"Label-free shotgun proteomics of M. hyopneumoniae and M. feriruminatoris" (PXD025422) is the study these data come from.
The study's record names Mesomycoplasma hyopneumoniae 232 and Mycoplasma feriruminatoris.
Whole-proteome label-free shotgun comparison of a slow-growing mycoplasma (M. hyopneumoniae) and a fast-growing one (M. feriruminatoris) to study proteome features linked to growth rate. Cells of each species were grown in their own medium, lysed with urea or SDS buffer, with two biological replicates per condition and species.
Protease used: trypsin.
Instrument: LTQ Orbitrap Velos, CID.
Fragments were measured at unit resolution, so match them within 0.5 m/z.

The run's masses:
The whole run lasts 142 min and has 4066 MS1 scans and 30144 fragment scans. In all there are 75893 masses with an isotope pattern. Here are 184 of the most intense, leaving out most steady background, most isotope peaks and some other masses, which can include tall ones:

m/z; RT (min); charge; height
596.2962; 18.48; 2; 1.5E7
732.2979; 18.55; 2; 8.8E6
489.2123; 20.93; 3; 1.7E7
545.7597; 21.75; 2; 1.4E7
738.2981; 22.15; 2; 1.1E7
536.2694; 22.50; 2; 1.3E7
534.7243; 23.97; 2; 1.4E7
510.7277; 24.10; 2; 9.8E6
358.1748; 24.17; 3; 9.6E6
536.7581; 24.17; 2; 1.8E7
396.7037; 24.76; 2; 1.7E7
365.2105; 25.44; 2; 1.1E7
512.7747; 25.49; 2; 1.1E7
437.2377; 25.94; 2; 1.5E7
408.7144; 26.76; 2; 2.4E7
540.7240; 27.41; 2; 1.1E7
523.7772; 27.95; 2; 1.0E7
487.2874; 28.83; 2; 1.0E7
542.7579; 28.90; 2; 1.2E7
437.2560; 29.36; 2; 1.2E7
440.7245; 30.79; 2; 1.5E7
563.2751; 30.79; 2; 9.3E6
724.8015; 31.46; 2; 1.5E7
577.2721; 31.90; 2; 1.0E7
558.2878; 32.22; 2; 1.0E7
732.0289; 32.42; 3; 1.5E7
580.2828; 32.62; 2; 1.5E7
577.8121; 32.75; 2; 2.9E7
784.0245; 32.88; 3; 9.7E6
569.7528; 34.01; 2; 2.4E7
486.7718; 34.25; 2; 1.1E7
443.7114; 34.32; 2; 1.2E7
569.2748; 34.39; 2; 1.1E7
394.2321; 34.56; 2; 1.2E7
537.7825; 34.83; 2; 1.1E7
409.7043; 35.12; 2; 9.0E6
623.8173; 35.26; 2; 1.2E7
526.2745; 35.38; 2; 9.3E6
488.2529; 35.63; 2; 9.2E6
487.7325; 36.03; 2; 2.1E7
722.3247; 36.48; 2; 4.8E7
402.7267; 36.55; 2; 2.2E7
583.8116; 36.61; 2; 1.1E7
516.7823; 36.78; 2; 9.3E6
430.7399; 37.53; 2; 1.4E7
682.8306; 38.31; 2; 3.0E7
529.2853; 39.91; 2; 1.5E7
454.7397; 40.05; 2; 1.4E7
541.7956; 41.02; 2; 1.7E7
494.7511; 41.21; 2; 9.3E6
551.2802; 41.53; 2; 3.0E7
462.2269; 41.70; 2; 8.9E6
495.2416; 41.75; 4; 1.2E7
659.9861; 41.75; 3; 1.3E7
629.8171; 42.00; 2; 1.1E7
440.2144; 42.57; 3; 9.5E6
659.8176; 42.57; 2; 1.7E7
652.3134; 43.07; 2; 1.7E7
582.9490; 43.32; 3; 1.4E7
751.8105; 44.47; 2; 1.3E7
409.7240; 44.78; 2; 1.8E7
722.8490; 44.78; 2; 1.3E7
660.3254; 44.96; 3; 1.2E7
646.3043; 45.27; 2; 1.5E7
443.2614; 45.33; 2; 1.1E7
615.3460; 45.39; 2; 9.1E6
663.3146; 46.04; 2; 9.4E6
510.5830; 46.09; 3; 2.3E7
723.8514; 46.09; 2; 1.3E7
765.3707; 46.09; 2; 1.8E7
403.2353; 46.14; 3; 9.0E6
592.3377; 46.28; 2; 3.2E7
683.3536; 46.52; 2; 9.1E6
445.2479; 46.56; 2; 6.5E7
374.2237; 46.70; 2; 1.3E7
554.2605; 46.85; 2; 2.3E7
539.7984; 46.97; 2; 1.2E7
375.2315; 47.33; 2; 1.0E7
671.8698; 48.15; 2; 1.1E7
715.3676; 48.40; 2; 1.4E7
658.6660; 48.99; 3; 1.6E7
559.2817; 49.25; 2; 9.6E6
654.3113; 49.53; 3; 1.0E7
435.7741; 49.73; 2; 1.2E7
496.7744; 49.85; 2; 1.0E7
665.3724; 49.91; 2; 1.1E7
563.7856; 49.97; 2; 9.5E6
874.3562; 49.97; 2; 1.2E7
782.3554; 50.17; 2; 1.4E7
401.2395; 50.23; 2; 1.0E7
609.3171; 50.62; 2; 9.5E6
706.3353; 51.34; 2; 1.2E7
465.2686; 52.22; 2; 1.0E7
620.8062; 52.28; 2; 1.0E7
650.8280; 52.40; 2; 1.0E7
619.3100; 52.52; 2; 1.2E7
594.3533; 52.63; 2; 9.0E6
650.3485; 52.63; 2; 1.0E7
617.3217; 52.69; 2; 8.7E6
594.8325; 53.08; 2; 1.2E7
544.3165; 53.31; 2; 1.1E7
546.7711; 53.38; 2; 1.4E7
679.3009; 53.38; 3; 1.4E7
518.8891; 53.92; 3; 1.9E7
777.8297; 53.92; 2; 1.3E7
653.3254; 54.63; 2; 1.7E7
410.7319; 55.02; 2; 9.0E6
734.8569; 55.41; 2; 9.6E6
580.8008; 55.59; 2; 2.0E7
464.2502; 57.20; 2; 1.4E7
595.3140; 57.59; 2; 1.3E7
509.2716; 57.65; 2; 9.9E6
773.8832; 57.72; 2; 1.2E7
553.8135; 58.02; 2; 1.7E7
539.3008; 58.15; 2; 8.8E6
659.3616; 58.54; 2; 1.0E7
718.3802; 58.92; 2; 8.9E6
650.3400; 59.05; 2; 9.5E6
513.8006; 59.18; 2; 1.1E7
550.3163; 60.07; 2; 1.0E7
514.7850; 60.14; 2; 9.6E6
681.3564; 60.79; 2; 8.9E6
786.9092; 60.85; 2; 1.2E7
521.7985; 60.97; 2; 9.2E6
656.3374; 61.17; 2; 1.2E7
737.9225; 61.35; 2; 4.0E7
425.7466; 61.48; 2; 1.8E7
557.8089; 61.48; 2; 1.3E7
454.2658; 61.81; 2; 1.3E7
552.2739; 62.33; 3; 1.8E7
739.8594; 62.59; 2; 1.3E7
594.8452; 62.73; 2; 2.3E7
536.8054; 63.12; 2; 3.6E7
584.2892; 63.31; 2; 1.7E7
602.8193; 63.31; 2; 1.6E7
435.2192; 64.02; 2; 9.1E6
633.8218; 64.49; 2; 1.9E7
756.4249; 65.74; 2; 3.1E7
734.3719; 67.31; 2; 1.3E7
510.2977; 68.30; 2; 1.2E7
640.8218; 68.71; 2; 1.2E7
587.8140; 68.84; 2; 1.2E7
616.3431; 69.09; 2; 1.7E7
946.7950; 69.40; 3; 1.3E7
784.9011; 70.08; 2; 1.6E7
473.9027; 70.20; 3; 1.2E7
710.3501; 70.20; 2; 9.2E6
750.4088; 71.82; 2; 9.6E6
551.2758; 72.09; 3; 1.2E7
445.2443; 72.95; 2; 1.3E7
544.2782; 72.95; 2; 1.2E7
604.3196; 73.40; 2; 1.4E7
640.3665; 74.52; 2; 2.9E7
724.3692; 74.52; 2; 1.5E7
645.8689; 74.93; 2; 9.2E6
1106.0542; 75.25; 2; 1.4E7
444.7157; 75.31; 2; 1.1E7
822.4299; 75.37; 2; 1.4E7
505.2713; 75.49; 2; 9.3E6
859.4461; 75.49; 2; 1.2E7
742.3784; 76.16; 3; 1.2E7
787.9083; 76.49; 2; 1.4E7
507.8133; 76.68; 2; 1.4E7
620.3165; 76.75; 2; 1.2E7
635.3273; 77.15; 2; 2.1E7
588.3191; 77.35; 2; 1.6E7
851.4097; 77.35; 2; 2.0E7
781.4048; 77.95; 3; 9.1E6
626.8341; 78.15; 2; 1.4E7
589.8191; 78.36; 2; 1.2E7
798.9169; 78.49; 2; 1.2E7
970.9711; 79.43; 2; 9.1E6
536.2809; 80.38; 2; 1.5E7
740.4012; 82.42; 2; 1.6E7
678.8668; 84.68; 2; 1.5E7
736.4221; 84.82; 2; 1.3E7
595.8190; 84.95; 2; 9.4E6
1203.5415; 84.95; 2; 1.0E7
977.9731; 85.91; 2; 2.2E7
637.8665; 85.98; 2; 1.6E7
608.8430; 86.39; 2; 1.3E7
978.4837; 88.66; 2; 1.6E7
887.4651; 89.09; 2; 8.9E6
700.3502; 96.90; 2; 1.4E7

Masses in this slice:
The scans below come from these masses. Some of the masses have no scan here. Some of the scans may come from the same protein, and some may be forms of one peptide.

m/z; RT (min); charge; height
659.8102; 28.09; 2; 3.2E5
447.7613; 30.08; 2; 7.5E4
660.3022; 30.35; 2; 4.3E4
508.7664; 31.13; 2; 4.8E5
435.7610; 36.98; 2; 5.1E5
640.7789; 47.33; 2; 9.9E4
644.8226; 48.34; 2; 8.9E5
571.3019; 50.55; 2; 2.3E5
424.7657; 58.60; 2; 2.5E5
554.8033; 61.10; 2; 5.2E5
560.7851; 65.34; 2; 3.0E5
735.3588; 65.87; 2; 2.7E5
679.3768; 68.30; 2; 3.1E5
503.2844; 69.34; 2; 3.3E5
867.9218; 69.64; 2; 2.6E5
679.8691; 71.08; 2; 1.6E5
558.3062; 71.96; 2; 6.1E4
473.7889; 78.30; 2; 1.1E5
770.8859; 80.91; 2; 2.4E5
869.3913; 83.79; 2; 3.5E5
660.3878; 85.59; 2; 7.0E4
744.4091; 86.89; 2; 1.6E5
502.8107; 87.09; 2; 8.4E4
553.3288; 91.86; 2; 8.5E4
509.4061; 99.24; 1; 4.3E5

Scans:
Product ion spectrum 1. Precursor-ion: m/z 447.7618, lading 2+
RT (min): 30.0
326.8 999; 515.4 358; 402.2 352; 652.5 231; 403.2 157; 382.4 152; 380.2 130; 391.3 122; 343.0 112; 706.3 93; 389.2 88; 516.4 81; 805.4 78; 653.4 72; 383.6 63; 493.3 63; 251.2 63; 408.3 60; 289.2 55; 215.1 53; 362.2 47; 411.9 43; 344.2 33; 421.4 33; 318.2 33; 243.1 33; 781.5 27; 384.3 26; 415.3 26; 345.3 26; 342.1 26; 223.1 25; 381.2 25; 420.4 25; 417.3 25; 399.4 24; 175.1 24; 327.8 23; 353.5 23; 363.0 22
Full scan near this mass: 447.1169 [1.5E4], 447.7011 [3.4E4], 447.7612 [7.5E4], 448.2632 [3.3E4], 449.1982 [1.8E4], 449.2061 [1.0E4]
Assignment: IEHLINR, 95%
Protein: Serine protease, subtilase family active site (mhp287, Q601B5, Mesomycoplasma hyopneumoniae)
Ion assignments: 175.1 (y1), 215.1 (a2), 243.1 (b2), 289.2 (y2), 326.8 (y5^2), 362.2 (b3-H2O), 380.2 (b3), 381.2 (b3 M+1), 382.4 (y6-H2O^2), 384.3 (y3-H2O), 391.3 (y6^2), 402.2 (y3), 493.3 (b4), 515.4 (y4), 516.4 (y4 M+1), 652.5 (y5), 653.4 (y5 M+1), 781.5 (y6)

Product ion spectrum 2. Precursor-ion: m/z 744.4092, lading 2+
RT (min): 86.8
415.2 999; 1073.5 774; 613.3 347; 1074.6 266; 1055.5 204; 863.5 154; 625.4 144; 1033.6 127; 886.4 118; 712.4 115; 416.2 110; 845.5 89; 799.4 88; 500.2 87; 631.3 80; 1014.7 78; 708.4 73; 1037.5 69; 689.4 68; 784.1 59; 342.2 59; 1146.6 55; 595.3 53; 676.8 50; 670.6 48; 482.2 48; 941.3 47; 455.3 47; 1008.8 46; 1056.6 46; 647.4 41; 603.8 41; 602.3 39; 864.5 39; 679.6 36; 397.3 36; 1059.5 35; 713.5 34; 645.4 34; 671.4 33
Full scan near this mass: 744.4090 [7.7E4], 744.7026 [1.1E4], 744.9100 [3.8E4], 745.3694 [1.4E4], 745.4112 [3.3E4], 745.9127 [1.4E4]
Assignment: DLIIFSSSPIPGNK, 99%
Protein: Serine protease, subtilase family active site (mhp287, Q601B5, Mesomycoplasma hyopneumoniae)
Ion assignments: 342.2 (b3), 397.3 (y4-H2O), 415.2 (y4), 416.2 (y4 M+1), 455.3 (b4), 602.3 (b5), 625.4 (y6), 671.4 (b6-H2O), 689.4 (b6), 712.4 (y7), 713.5 (y7 M+1), 799.4 (y8), 845.5 (b8-H2O), 863.5 (b8), 864.5 (b8 M+1), 886.4 (y9), 1033.6 (y10), 1055.5 (b10-H2O), 1056.6 (b10-H2O M+1), 1073.5 (b10), 1074.6 (b10 M+1), 1146.6 (y11)

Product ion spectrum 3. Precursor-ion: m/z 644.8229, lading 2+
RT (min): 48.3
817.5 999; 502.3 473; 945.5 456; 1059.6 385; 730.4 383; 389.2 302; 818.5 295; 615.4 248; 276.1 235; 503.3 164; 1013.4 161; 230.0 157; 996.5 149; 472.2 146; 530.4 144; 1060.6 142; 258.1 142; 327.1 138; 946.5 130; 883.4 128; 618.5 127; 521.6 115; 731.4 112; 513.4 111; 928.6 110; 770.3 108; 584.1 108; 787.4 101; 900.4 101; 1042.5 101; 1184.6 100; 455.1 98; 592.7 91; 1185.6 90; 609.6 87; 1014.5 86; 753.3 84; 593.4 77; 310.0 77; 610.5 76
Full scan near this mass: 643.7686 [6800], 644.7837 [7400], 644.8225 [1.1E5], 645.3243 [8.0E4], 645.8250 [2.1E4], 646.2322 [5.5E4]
Assignment: NDNQSDILIEK, 99%
Protein: Serine protease, subtilase family active site (mhp287, Q601B5, Mesomycoplasma hyopneumoniae)
Ion assignments: 230.0 (b2), 258.1 (y2-H2O), 276.1 (y2), 327.1 (b3-NH3), 389.2 (y3), 455.1 (b4-NH3), 472.2 (b4), 502.3 (y4), 503.3 (y4 M+1), 530.4 (y9^2), 615.4 (y5), 730.4 (y6), 731.4 (y6 M+1), 770.3 (b7-NH3), 787.4 (b7), 817.5 (y7), 818.5 (y7 M+1), 883.4 (b8-NH3), 900.4 (b8), 928.6 (y8-NH3), 945.5 (y8), 946.5 (y8 M+1), 996.5 (b9-NH3), 1013.4 (b9), 1014.5 (b9 M+1), 1042.5 (y9-NH3), 1059.6 (y9), 1060.6 (y9 M+1)

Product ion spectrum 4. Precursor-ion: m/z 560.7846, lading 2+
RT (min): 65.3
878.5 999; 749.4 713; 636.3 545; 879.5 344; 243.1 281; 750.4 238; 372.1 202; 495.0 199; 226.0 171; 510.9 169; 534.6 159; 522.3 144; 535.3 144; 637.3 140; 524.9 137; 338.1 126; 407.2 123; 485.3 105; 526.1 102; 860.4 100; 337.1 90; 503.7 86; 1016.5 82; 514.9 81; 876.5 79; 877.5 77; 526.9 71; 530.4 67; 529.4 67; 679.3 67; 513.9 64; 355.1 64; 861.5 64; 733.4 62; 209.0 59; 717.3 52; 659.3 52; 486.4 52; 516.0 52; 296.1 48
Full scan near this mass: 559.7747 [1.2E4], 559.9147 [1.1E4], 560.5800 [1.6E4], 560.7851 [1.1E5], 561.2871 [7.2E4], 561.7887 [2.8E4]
Assignment: NQEINDFLK, 99%
Protein: DUF4231 domain-containing protein (mhp087, Q601W4, Mesomycoplasma hyopneumoniae)
Ion assignments: 226.0 (b2-NH3), 243.1 (b2), 355.1 (b3-NH3), 372.1 (b3), 407.2 (y3), 485.3 (b4), 495.0 (y8-H2O^2), 503.7 (y8^2), 522.3 (y4), 636.3 (y5), 637.3 (y5 M+1), 749.4 (y6), 750.4 (y6 M+1), 860.4 (y7-H2O), 878.5 (y7), 879.5 (y7 M+1)

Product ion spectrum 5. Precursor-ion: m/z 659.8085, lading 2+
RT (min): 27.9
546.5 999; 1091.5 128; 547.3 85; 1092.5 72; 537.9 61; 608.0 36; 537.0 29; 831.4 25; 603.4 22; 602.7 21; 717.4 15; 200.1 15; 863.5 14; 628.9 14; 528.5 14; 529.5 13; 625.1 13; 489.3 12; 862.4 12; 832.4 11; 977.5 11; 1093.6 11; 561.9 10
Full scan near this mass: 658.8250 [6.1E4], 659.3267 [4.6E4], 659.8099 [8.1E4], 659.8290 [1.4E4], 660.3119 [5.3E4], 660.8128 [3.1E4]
Assignment: NLPYNNNNNNK, 99%
Protein: Serine protease, subtilase family active site (mhp287, Q601B5, Mesomycoplasma hyopneumoniae)
Ion assignments: 489.3 (y4), 546.5 (y9^2), 602.7 (y10^2), 603.4 (y5), 831.4 (y7), 832.4 (y7 M+1), 1091.5 (y9), 1092.5 (y9 M+1)

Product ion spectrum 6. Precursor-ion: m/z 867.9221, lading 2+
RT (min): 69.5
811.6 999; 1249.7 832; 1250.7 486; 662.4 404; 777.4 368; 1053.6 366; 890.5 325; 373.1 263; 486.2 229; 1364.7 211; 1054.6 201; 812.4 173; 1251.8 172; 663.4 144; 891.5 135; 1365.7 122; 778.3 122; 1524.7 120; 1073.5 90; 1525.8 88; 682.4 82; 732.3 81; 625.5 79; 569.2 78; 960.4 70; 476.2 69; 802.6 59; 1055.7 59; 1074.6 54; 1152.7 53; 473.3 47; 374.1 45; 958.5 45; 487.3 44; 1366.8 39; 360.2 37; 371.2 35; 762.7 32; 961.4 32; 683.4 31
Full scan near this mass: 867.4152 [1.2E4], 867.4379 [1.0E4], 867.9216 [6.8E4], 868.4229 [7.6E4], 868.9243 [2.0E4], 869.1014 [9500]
Assignment: IPC(+57.02)DPVYIDGETISR, 99%
Protein: Serine protease, subtilase family active site (mhp287, Q601B5, Mesomycoplasma hyopneumoniae)
Ion assignments: 371.2 (b3), 476.2 (y4), 486.2 (b4), 487.3 (b4 M+1), 625.5 (y11^2), 662.4 (y6), 663.4 (y6 M+1), 682.4 (b6), 683.4 (b6 M+1), 777.4 (y7), 778.3 (y7 M+1), 802.6 (y14-H2O^2), 811.6 (y14^2), 890.5 (y8), 891.5 (y8 M+1), 958.5 (b8), 1053.6 (y9), 1054.6 (y9 M+1), 1073.5 (b9), 1074.6 (b9 M+1), 1152.7 (y10), 1249.7 (y11), 1250.7 (y11 M+1), 1364.7 (y12), 1365.7 (y12 M+1), 1524.7 (y13), 1525.8 (y13 M+1)

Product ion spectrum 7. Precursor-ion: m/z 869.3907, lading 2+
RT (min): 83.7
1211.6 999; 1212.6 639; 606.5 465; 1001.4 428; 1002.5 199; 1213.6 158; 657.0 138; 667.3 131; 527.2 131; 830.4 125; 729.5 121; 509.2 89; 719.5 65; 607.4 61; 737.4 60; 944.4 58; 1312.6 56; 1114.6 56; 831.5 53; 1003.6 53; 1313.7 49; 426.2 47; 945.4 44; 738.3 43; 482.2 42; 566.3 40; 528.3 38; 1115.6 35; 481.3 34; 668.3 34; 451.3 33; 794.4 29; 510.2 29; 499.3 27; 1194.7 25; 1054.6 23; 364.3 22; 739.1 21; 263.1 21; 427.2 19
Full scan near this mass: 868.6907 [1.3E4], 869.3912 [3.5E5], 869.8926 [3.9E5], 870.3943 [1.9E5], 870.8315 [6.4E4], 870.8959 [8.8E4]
Assignment: FDYTPIGNYTDFER, 99%
Protein: Serine protease, subtilase family active site (mhp287, Q601B5, Mesomycoplasma hyopneumoniae)
Ion assignments: 263.1 (b2), 426.2 (b3), 451.3 (y3), 499.3 (a4), 509.2 (b4-H2O), 527.2 (b4), 528.3 (b4 M+1), 566.3 (y4), 606.5 (y10^2), 657.0 (y11^2), 667.3 (y5), 668.3 (y5 M+1), 719.5 (b6-H2O), 729.5 (y12-H2O^2), 737.4 (b6), 794.4 (b7), 830.4 (y6), 831.5 (y6 M+1), 944.4 (y7), 945.4 (y7 M+1), 1001.4 (y8), 1002.5 (y8 M+1), 1054.6 (b9-NH3), 1114.6 (y9), 1115.6 (y9 M+1), 1194.7 (y10-NH3), 1211.6 (y10), 1212.6 (y10 M+1), 1312.6 (y11), 1313.7 (y11 M+1)

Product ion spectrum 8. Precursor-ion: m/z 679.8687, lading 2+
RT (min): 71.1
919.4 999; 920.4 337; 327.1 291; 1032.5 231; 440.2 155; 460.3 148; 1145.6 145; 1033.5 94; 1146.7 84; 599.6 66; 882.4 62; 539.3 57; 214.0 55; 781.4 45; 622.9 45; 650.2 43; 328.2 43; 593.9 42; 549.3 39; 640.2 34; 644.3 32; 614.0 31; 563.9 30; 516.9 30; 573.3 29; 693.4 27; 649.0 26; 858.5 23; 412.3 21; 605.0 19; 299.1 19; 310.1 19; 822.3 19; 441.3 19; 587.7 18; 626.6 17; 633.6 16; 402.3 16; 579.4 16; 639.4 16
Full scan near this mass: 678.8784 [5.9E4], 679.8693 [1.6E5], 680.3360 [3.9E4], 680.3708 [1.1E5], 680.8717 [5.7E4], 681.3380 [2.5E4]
Assignment: NVIIPEN(+0.98)GQVFK, 90%; else NVIIPENGQ(+0.98)VFK, 5%
Protein: Serine protease, subtilase family active site (mhp287, Q601B5, Mesomycoplasma hyopneumoniae)
Ion assignments for the first candidate: 214.0 (b2), 310.1 (b3-NH3), 327.1 (b3), 412.3 (a4), 440.2 (b4), 441.3 (b4 M+1), 460.3 (y8^2), 516.9 (y9^2), 573.3 (y10^2), 614.0 (y11-H2O^2), 622.9 (y11^2), 693.4 (y6), 781.4 (b7), 919.4 (y8), 920.4 (y8 M+1), 1032.5 (y9), 1033.5 (y9 M+1), 1145.6 (y10), 1146.7 (y10 M+1)

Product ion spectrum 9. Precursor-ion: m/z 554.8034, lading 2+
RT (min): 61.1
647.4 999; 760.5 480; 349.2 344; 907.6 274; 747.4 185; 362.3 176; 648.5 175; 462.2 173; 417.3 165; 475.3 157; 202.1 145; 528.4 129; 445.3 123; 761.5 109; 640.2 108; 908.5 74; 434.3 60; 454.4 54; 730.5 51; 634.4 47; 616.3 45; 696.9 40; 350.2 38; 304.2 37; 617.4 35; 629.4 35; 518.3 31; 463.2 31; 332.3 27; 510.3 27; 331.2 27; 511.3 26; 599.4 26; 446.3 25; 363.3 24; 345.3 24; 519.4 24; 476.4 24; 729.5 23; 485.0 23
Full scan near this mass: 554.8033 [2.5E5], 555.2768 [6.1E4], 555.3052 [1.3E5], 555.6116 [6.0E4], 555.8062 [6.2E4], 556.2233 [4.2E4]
Assignment: SNFITAINTK, 99%
Protein: Serine protease, subtilase family active site (mhp287, Q601B5, Mesomycoplasma hyopneumoniae)
Ion assignments: 202.1 (b2), 331.2 (b3-H2O), 332.3 (b3-NH3), 345.3 (y3-NH3), 349.2 (b3), 350.2 (b3 M+1), 362.3 (y3), 363.3 (y3 M+1), 434.3 (a4), 445.3 (b4-NH3 or y8-H2O^2), 454.4 (y8^2), 462.2 (b4), 463.2 (b4 M+1), 475.3 (y4), 476.4 (y4 M+1), 528.4 (y5-H2O), 616.3 (b6-H2O), 629.4 (y6-H2O), 634.4 (b6), 647.4 (y6), 648.5 (y6 M+1), 729.5 (b7-H2O), 730.5 (b7-NH3), 747.4 (b7), 760.5 (y7), 761.5 (y7 M+1), 907.6 (y8), 908.5 (y8 M+1)

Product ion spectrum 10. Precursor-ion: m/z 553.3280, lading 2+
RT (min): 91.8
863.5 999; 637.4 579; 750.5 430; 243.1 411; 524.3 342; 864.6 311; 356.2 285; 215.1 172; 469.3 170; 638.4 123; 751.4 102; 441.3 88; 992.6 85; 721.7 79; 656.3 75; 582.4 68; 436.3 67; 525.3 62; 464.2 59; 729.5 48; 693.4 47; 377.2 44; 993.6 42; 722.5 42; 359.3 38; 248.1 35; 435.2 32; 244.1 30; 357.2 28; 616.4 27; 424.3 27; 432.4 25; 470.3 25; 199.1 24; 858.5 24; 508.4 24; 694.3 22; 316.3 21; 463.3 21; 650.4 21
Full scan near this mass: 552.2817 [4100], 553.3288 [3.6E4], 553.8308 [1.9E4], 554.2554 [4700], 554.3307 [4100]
Assignment: IELILFETK, 99%
Protein: DUF4231 domain-containing protein (mhp087, Q601W4, Mesomycoplasma hyopneumoniae)
Ion assignments: 215.1 (a2), 243.1 (b2), 248.1 (y2), 356.2 (b3), 357.2 (b3 M+1), 359.3 (y3-H2O), 377.2 (y3), 432.4 (y7^2), 441.3 (a4), 469.3 (b4), 470.3 (b4 M+1), 524.3 (y4), 525.3 (y4 M+1), 582.4 (b5), 637.4 (y5), 638.4 (y5 M+1), 729.5 (b6), 750.5 (y6), 751.4 (y6 M+1), 858.5 (b7), 863.5 (y7), 864.6 (y7 M+1), 992.6 (y8), 993.6 (y8 M+1)

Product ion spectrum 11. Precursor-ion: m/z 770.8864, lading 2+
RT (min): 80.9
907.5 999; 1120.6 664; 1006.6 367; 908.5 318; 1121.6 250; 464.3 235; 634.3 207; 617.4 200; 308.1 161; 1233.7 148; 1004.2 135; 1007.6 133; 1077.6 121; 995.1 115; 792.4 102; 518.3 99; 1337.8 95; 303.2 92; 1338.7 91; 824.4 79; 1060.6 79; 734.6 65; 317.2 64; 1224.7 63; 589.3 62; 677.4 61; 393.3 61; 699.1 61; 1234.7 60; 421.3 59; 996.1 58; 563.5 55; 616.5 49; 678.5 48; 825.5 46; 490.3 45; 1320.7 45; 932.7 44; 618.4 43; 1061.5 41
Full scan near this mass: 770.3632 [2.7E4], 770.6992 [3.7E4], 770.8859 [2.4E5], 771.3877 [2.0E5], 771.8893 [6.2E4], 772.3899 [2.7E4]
Assignment: SGYINVDDNVFLGK, 99%
Protein: Serine protease, subtilase family active site (mhp287, Q601B5, Mesomycoplasma hyopneumoniae)
Ion assignments: 308.1 (b3), 317.2 (y3), 393.3 (a4), 421.3 (b4), 464.3 (y4), 518.3 (b5-NH3), 563.5 (y5), 616.5 (b6-H2O), 617.4 (b6-NH3), 618.4 (b6-NH3 M+1), 634.3 (b6), 677.4 (y6), 699.1 (y12^2), 792.4 (y7), 907.5 (y8), 908.5 (y8 M+1), 1006.6 (y9), 1007.6 (y9 M+1), 1060.6 (b10-NH3), 1061.5 (b10-NH3 M+1), 1077.6 (b10), 1120.6 (y10), 1121.6 (y10 M+1), 1224.7 (b11), 1233.7 (y11), 1234.7 (y11 M+1), 1320.7 (b12-NH3), 1337.8 (b12), 1338.7 (b12 M+1)

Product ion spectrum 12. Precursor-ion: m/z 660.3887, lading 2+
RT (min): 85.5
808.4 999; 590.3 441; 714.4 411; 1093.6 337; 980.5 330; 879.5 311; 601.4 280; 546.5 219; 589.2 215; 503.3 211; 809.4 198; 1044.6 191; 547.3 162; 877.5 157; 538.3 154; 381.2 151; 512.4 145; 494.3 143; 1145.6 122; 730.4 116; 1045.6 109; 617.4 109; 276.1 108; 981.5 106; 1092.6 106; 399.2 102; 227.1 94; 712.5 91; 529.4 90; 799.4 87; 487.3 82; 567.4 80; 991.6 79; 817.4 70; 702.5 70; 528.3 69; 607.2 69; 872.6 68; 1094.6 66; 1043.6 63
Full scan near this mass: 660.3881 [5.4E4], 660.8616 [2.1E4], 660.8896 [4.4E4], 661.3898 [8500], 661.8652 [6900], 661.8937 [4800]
Assignment: IIITAFASNLTR, 99%
Protein: Serine protease, subtilase family active site (mhp287, Q601B5, Mesomycoplasma hyopneumoniae)
Ion assignments: 227.1 (b2), 276.1 (y2), 494.3 (b5-H2O), 503.3 (y4), 512.4 (b5), 538.3 (y10-H2O^2), 590.3 (y5), 702.5 (a7), 712.5 (b7-H2O), 730.4 (b7), 799.4 (b8-H2O), 808.4 (y7), 809.4 (y7 M+1), 817.4 (b8), 879.5 (y8), 980.5 (y9), 981.5 (y9 M+1), 1044.6 (b10), 1045.6 (b10 M+1), 1093.6 (y10), 1094.6 (y10 M+1), 1145.6 (b11)

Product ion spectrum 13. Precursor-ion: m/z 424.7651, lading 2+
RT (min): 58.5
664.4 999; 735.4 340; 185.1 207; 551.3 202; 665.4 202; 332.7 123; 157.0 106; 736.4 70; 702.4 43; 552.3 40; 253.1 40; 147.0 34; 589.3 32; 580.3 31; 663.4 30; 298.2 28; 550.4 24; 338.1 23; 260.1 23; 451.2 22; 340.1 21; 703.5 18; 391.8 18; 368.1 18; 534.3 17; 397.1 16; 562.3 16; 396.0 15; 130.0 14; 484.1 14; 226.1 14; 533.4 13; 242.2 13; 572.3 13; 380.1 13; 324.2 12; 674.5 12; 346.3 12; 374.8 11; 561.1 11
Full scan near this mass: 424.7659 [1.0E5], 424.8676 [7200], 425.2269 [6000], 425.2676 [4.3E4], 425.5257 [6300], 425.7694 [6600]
Assignment: IAIQYLK, 90%
Protein: Serine protease, subtilase family active site (mhp287, Q601B5, Mesomycoplasma hyopneumoniae)
Ion assignments: 147.0 (y1), 157.0 (a2), 185.1 (b2), 260.1 (y2), 298.2 (b3), 332.7 (y5^2), 551.3 (y4), 552.3 (y4 M+1), 589.3 (b5), 664.4 (y5), 665.4 (y5 M+1), 702.4 (b6), 703.5 (b6 M+1), 735.4 (y6), 736.4 (y6 M+1)

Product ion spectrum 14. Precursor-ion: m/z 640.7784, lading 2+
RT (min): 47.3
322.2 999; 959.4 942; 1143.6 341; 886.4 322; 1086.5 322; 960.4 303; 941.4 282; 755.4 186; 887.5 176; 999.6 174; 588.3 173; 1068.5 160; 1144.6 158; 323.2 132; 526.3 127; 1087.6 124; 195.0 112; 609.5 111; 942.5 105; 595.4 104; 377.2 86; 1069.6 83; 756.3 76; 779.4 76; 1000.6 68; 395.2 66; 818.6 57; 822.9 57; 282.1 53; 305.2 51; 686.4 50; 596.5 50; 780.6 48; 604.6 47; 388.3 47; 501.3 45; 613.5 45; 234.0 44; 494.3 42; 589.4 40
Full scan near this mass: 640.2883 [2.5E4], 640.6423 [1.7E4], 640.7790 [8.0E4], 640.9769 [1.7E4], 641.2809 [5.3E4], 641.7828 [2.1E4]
Assignment: HGSIMC(+57.02)TGDFR, 99%
Protein: Serine protease, subtilase family active site (mhp287, Q601B5, Mesomycoplasma hyopneumoniae)
Ion assignments: 195.0 (b2), 282.1 (b3), 305.2 (y2-NH3), 322.2 (y2), 377.2 (b4-H2O), 395.2 (b4), 494.3 (y4), 526.3 (b5), 595.4 (y5), 596.5 (y5 M+1), 686.4 (b6), 755.4 (y6), 756.3 (y6 M+1), 886.4 (y7), 887.5 (y7 M+1), 941.4 (b9-H2O), 942.5 (b9-H2O M+1), 959.4 (b9), 960.4 (b9 M+1), 999.6 (y8), 1000.6 (y8 M+1), 1068.5 (y9-H2O), 1069.6 (y9-H2O M+1), 1086.5 (y9), 1087.6 (y9 M+1), 1143.6 (y10), 1144.6 (y10 M+1)

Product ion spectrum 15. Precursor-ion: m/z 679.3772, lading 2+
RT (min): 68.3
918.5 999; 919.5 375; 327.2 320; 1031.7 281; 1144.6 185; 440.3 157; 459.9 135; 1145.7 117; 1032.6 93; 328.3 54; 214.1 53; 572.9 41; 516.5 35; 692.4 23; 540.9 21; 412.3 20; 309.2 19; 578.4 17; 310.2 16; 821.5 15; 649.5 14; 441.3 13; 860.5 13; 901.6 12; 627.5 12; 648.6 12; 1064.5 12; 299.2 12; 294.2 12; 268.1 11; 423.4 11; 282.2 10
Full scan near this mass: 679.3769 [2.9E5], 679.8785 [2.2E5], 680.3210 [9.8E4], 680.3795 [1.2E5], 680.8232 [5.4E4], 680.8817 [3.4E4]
Against scan 8, the neutral mass is about 0.98 Da lighter. Recurring here: that scan's b2, b3, b4, y8^2, y9^2 and y10^2.
Assignment: NVIIPENGQVFK, 99%
Protein: Serine protease, subtilase family active site (mhp287, Q601B5, Mesomycoplasma hyopneumoniae)
Ion assignments: 214.1 (b2), 294.2 (y2), 299.2 (a3), 309.2 (b3-H2O), 327.2 (b3), 440.3 (b4), 441.3 (b4 M+1), 459.9 (y8^2), 516.5 (y9^2), 572.9 (y10^2), 692.4 (y6), 918.5 (y8), 919.5 (y8 M+1), 1031.7 (y9), 1032.6 (y9 M+1), 1064.5 (b10), 1144.6 (y10), 1145.7 (y10 M+1)

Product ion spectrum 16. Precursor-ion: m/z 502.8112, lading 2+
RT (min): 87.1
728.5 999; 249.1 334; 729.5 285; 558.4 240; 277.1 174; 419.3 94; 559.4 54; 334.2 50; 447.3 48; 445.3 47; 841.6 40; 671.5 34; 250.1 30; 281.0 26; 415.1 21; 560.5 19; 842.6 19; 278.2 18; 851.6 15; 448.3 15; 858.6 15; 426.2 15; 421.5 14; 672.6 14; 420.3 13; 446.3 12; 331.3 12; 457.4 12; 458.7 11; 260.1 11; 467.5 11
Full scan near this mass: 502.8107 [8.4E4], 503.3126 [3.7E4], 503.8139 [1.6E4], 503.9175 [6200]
Assignment: YLGILNALK, 99%
Protein: DUF4231 domain-containing protein (mhp087, Q601W4, Mesomycoplasma hyopneumoniae)
Ion assignments: 249.1 (a2), 277.1 (b2), 331.3 (y3), 334.2 (b3), 419.3 (a4), 445.3 (y4), 446.3 (y4 M+1), 447.3 (b4), 448.3 (b4 M+1), 558.4 (y5), 559.4 (y5 M+1), 671.5 (y6), 672.6 (y6 M+1), 728.5 (y7), 729.5 (y7 M+1), 858.6 (b8)

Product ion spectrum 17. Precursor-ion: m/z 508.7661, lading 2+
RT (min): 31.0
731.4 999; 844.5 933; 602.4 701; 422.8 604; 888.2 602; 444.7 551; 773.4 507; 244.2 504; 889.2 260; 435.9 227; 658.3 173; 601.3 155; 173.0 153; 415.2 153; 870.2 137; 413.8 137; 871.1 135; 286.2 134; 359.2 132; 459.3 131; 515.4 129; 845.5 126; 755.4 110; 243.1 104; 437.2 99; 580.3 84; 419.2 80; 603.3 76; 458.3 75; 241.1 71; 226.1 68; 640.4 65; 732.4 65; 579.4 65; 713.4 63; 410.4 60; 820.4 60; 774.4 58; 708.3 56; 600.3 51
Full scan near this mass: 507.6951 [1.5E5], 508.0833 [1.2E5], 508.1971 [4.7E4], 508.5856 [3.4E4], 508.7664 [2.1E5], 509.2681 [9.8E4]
Assignment: TAIESGVDPK, 99%
Protein: Serine protease, subtilase family active site (mhp287, Q601B5, Mesomycoplasma hyopneumoniae)
Ion assignments: 173.0 (b2), 226.1 (y2-H2O), 244.2 (y2), 286.2 (b3), 359.2 (y3), 413.8 (y8-H2O^2), 415.2 (b4), 422.8 (y8^2), 458.3 (y4), 515.4 (y5), 602.4 (y6), 603.3 (y6 M+1), 640.4 (b7-H2O), 658.3 (b7), 713.4 (y7-H2O), 731.4 (y7), 732.4 (y7 M+1), 755.4 (b8-H2O), 773.4 (b8), 774.4 (b8 M+1), 844.5 (y8), 845.5 (y8 M+1)

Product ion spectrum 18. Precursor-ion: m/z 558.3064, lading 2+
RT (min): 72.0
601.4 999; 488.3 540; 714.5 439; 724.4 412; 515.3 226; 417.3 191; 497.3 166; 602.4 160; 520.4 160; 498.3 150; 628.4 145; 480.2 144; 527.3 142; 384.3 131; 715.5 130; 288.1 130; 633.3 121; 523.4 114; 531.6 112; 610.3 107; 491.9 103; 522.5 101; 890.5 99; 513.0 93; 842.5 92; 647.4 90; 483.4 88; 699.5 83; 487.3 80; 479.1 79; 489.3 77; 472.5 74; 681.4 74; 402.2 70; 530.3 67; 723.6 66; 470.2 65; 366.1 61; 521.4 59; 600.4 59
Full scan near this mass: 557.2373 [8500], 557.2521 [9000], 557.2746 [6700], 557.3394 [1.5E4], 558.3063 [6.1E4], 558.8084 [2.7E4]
Assignment: N(+0.98)GTQIIAEIR, 98%
Protein: Serine protease, subtilase family active site (mhp287, Q601B5, Mesomycoplasma hyopneumoniae)
Ion assignments: 288.1 (y2), 402.2 (b4), 417.3 (y3), 470.2 (y4-H2O), 472.5 (y8^2), 488.3 (y4), 489.3 (y4 M+1), 497.3 (b5-H2O), 515.3 (b5), 600.4 (a6), 601.4 (y5), 602.4 (y5 M+1), 610.3 (b6-H2O), 628.4 (b6), 681.4 (b7-H2O), 699.5 (b7), 714.5 (y6), 715.5 (y6 M+1), 842.5 (y7)

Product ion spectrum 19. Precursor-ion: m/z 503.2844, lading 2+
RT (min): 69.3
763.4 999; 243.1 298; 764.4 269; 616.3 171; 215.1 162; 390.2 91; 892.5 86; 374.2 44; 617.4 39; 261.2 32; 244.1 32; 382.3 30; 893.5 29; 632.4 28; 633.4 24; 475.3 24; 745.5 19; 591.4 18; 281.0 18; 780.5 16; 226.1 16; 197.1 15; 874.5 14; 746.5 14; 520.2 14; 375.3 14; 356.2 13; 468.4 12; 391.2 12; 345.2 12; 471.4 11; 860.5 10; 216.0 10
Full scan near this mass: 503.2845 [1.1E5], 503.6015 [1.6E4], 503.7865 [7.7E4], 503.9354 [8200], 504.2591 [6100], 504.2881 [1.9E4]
Assignment: IEFIEINK, 99%
Protein: Serine protease, subtilase family active site (mhp287, Q601B5, Mesomycoplasma hyopneumoniae)
Ion assignments: 215.1 (a2), 243.1 (b2), 261.2 (y2), 374.2 (y3), 375.3 (y3 M+1), 382.3 (y6^2), 390.2 (b3), 391.2 (b3 M+1), 475.3 (a4), 616.3 (y5), 617.4 (y5 M+1), 632.4 (b5), 763.4 (y6), 764.4 (y6 M+1), 892.5 (y7), 893.5 (y7 M+1)

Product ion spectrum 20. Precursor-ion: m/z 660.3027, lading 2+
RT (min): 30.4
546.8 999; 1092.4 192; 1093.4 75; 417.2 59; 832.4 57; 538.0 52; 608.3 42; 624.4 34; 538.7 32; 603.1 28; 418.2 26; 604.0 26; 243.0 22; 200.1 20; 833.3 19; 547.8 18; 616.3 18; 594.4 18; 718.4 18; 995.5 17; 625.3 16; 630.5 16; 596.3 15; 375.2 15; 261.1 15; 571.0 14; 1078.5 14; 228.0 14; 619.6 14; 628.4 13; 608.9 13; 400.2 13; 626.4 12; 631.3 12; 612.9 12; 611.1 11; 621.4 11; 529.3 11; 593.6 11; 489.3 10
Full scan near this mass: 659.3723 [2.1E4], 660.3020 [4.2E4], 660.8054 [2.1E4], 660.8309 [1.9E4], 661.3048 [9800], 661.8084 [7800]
Assignment: NLPYNNN(+0.98)NNNK, 70%; else NLPYNN(+0.98)NNNNK, 15%; else NLPYNNNN(+0.98)NNK, 10%
Protein: Serine protease, subtilase family active site (mhp287, Q601B5, Mesomycoplasma hyopneumoniae)
Ion assignments for the first candidate: 243.0 (y2-H2O), 546.8 (y9^2), 832.4 (y7), 833.3 (y7 M+1), 1092.4 (y9), 1093.4 (y9 M+1)

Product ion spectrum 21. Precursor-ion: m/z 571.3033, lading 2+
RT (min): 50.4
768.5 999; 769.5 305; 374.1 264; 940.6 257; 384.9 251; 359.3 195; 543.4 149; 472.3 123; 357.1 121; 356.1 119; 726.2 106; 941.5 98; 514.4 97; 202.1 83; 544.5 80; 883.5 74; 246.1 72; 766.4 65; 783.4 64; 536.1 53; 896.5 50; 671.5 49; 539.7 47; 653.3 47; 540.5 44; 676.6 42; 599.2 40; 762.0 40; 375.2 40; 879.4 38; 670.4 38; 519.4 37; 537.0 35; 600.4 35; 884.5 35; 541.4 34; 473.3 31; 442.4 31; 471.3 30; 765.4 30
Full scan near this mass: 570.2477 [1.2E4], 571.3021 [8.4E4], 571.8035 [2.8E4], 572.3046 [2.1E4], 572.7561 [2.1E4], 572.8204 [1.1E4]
Assignment: NSGDPQALLAR, 99%
Protein: Serine protease, subtilase family active site (mhp287, Q601B5, Mesomycoplasma hyopneumoniae)
Ion assignments: 202.1 (b2), 246.1 (y2), 356.1 (b4-H2O), 357.1 (b4-NH3), 359.3 (y3), 374.1 (b4), 375.2 (b4 M+1), 384.9 (y7^2), 442.4 (y8^2), 471.3 (b5), 472.3 (y4), 473.3 (y4 M+1), 514.4 (y10^2), 543.4 (y5), 599.2 (b6), 653.3 (b7-NH3), 670.4 (b7), 671.5 (y6), 765.4 (b8-H2O), 766.4 (b8-NH3), 768.5 (y7), 769.5 (y7 M+1), 783.4 (b8), 879.4 (b9-NH3), 883.5 (y8), 884.5 (y8 M+1), 896.5 (b9), 940.6 (y9), 941.5 (y9 M+1)

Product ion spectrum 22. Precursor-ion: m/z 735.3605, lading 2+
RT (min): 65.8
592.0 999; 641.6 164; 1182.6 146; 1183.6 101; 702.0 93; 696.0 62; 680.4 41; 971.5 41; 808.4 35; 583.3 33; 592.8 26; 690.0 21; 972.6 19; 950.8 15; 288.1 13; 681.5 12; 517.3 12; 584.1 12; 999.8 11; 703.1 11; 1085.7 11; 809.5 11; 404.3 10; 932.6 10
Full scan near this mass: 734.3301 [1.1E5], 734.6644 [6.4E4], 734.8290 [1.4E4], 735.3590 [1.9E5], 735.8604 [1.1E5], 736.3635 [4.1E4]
Assignment: GMVPNYQYLQEK, 99%
Protein: Serine protease, subtilase family active site (mhp287, Q601B5, Mesomycoplasma hyopneumoniae)
Ion assignments: 288.1 (b3), 404.3 (y3), 517.3 (y4), 592.0 (y9^2), 641.6 (y10^2), 680.4 (y5), 681.5 (y5 M+1), 808.4 (y6), 809.5 (y6 M+1), 971.5 (y7), 972.6 (y7 M+1), 1182.6 (y9), 1183.6 (y9 M+1)

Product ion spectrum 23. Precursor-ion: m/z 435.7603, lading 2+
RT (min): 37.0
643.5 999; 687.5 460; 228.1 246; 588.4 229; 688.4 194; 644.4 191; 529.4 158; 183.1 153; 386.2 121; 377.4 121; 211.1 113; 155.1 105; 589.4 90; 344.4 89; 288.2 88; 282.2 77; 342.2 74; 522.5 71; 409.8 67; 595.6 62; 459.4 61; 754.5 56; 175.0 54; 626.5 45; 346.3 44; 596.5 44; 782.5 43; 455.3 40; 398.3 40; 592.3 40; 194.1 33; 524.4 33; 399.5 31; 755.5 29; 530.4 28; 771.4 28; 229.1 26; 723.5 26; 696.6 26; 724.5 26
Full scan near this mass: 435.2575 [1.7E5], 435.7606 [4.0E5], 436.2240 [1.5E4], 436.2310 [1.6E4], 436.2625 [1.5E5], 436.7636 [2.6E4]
Assignment: VQNLQIR, 99%
Protein: Serine protease, subtilase family active site (mhp287, Q601B5, Mesomycoplasma hyopneumoniae)
Ion assignments: 175.0 (y1), 211.1 (b2-NH3), 228.1 (b2), 288.2 (y2), 342.2 (b3), 386.2 (y6^2), 398.3 (y3-H2O), 455.3 (b4), 529.4 (y4), 530.4 (y4 M+1), 643.5 (y5), 644.4 (y5 M+1), 696.6 (b6), 754.5 (y6-NH3), 755.5 (y6-NH3 M+1), 771.4 (y6)

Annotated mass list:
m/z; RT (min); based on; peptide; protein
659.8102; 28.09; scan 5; NLPYNNNNNNK; mhp287
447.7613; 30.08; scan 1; IEHLINR; mhp287
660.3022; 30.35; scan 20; NLPYNNN(+0.98)NNNK (site uncertain); mhp287
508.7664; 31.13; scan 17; TAIESGVDPK; mhp287
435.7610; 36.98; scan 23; VQNLQIR; mhp287
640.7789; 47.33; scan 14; HGSIMC(+57.02)TGDFR; mhp287
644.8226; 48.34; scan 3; NDNQSDILIEK; mhp287
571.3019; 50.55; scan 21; NSGDPQALLAR; mhp287
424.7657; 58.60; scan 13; IAIQYLK; mhp287
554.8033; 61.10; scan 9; SNFITAINTK; mhp287
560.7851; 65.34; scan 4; NQEINDFLK; mhp087
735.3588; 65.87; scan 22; GMVPNYQYLQEK; mhp287
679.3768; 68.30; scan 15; NVIIPENGQVFK; mhp287
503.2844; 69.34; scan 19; IEFIEINK; mhp287
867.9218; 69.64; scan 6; IPC(+57.02)DPVYIDGETISR; mhp287
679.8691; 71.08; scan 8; NVIIPEN(+0.98)GQVFK (site uncertain); mhp287
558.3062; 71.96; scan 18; N(+0.98)GTQIIAEIR; mhp287
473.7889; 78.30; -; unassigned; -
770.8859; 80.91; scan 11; SGYINVDDNVFLGK; mhp287
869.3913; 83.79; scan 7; FDYTPIGNYTDFER; mhp287
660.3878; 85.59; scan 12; IIITAFASNLTR; mhp287
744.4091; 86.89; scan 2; DLIIFSSSPIPGNK; mhp287
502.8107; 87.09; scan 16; YLGILNALK; mhp087
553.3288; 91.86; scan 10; IELILFETK; mhp087
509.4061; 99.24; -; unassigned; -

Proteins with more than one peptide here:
- Scans 1, 2, 3, 5, 6, 7, 8, 9, 11, 12, 13, 14, 15, 17, 18, 19, 20, 21, 22 and 23: 18 peptides of Serine protease, subtilase family active site (mhp287, Q601B5, Mesomycoplasma hyopneumoniae). These scans cover residues 51-62, 99-105, 117-124, 156-180, 226-237, 269-282, 324-337, 340-346, 402-423, 436-450, 497-506, 625-631, 670-680, 732-742, 747-757 and 791-800 of its 813 residues.
- Scans 4, 10 and 16: 3 peptides of DUF4231 domain-containing protein (mhp087, Q601W4, Mesomycoplasma hyopneumoniae). These scans cover residues 114-131 and 152-160 of its 170 residues.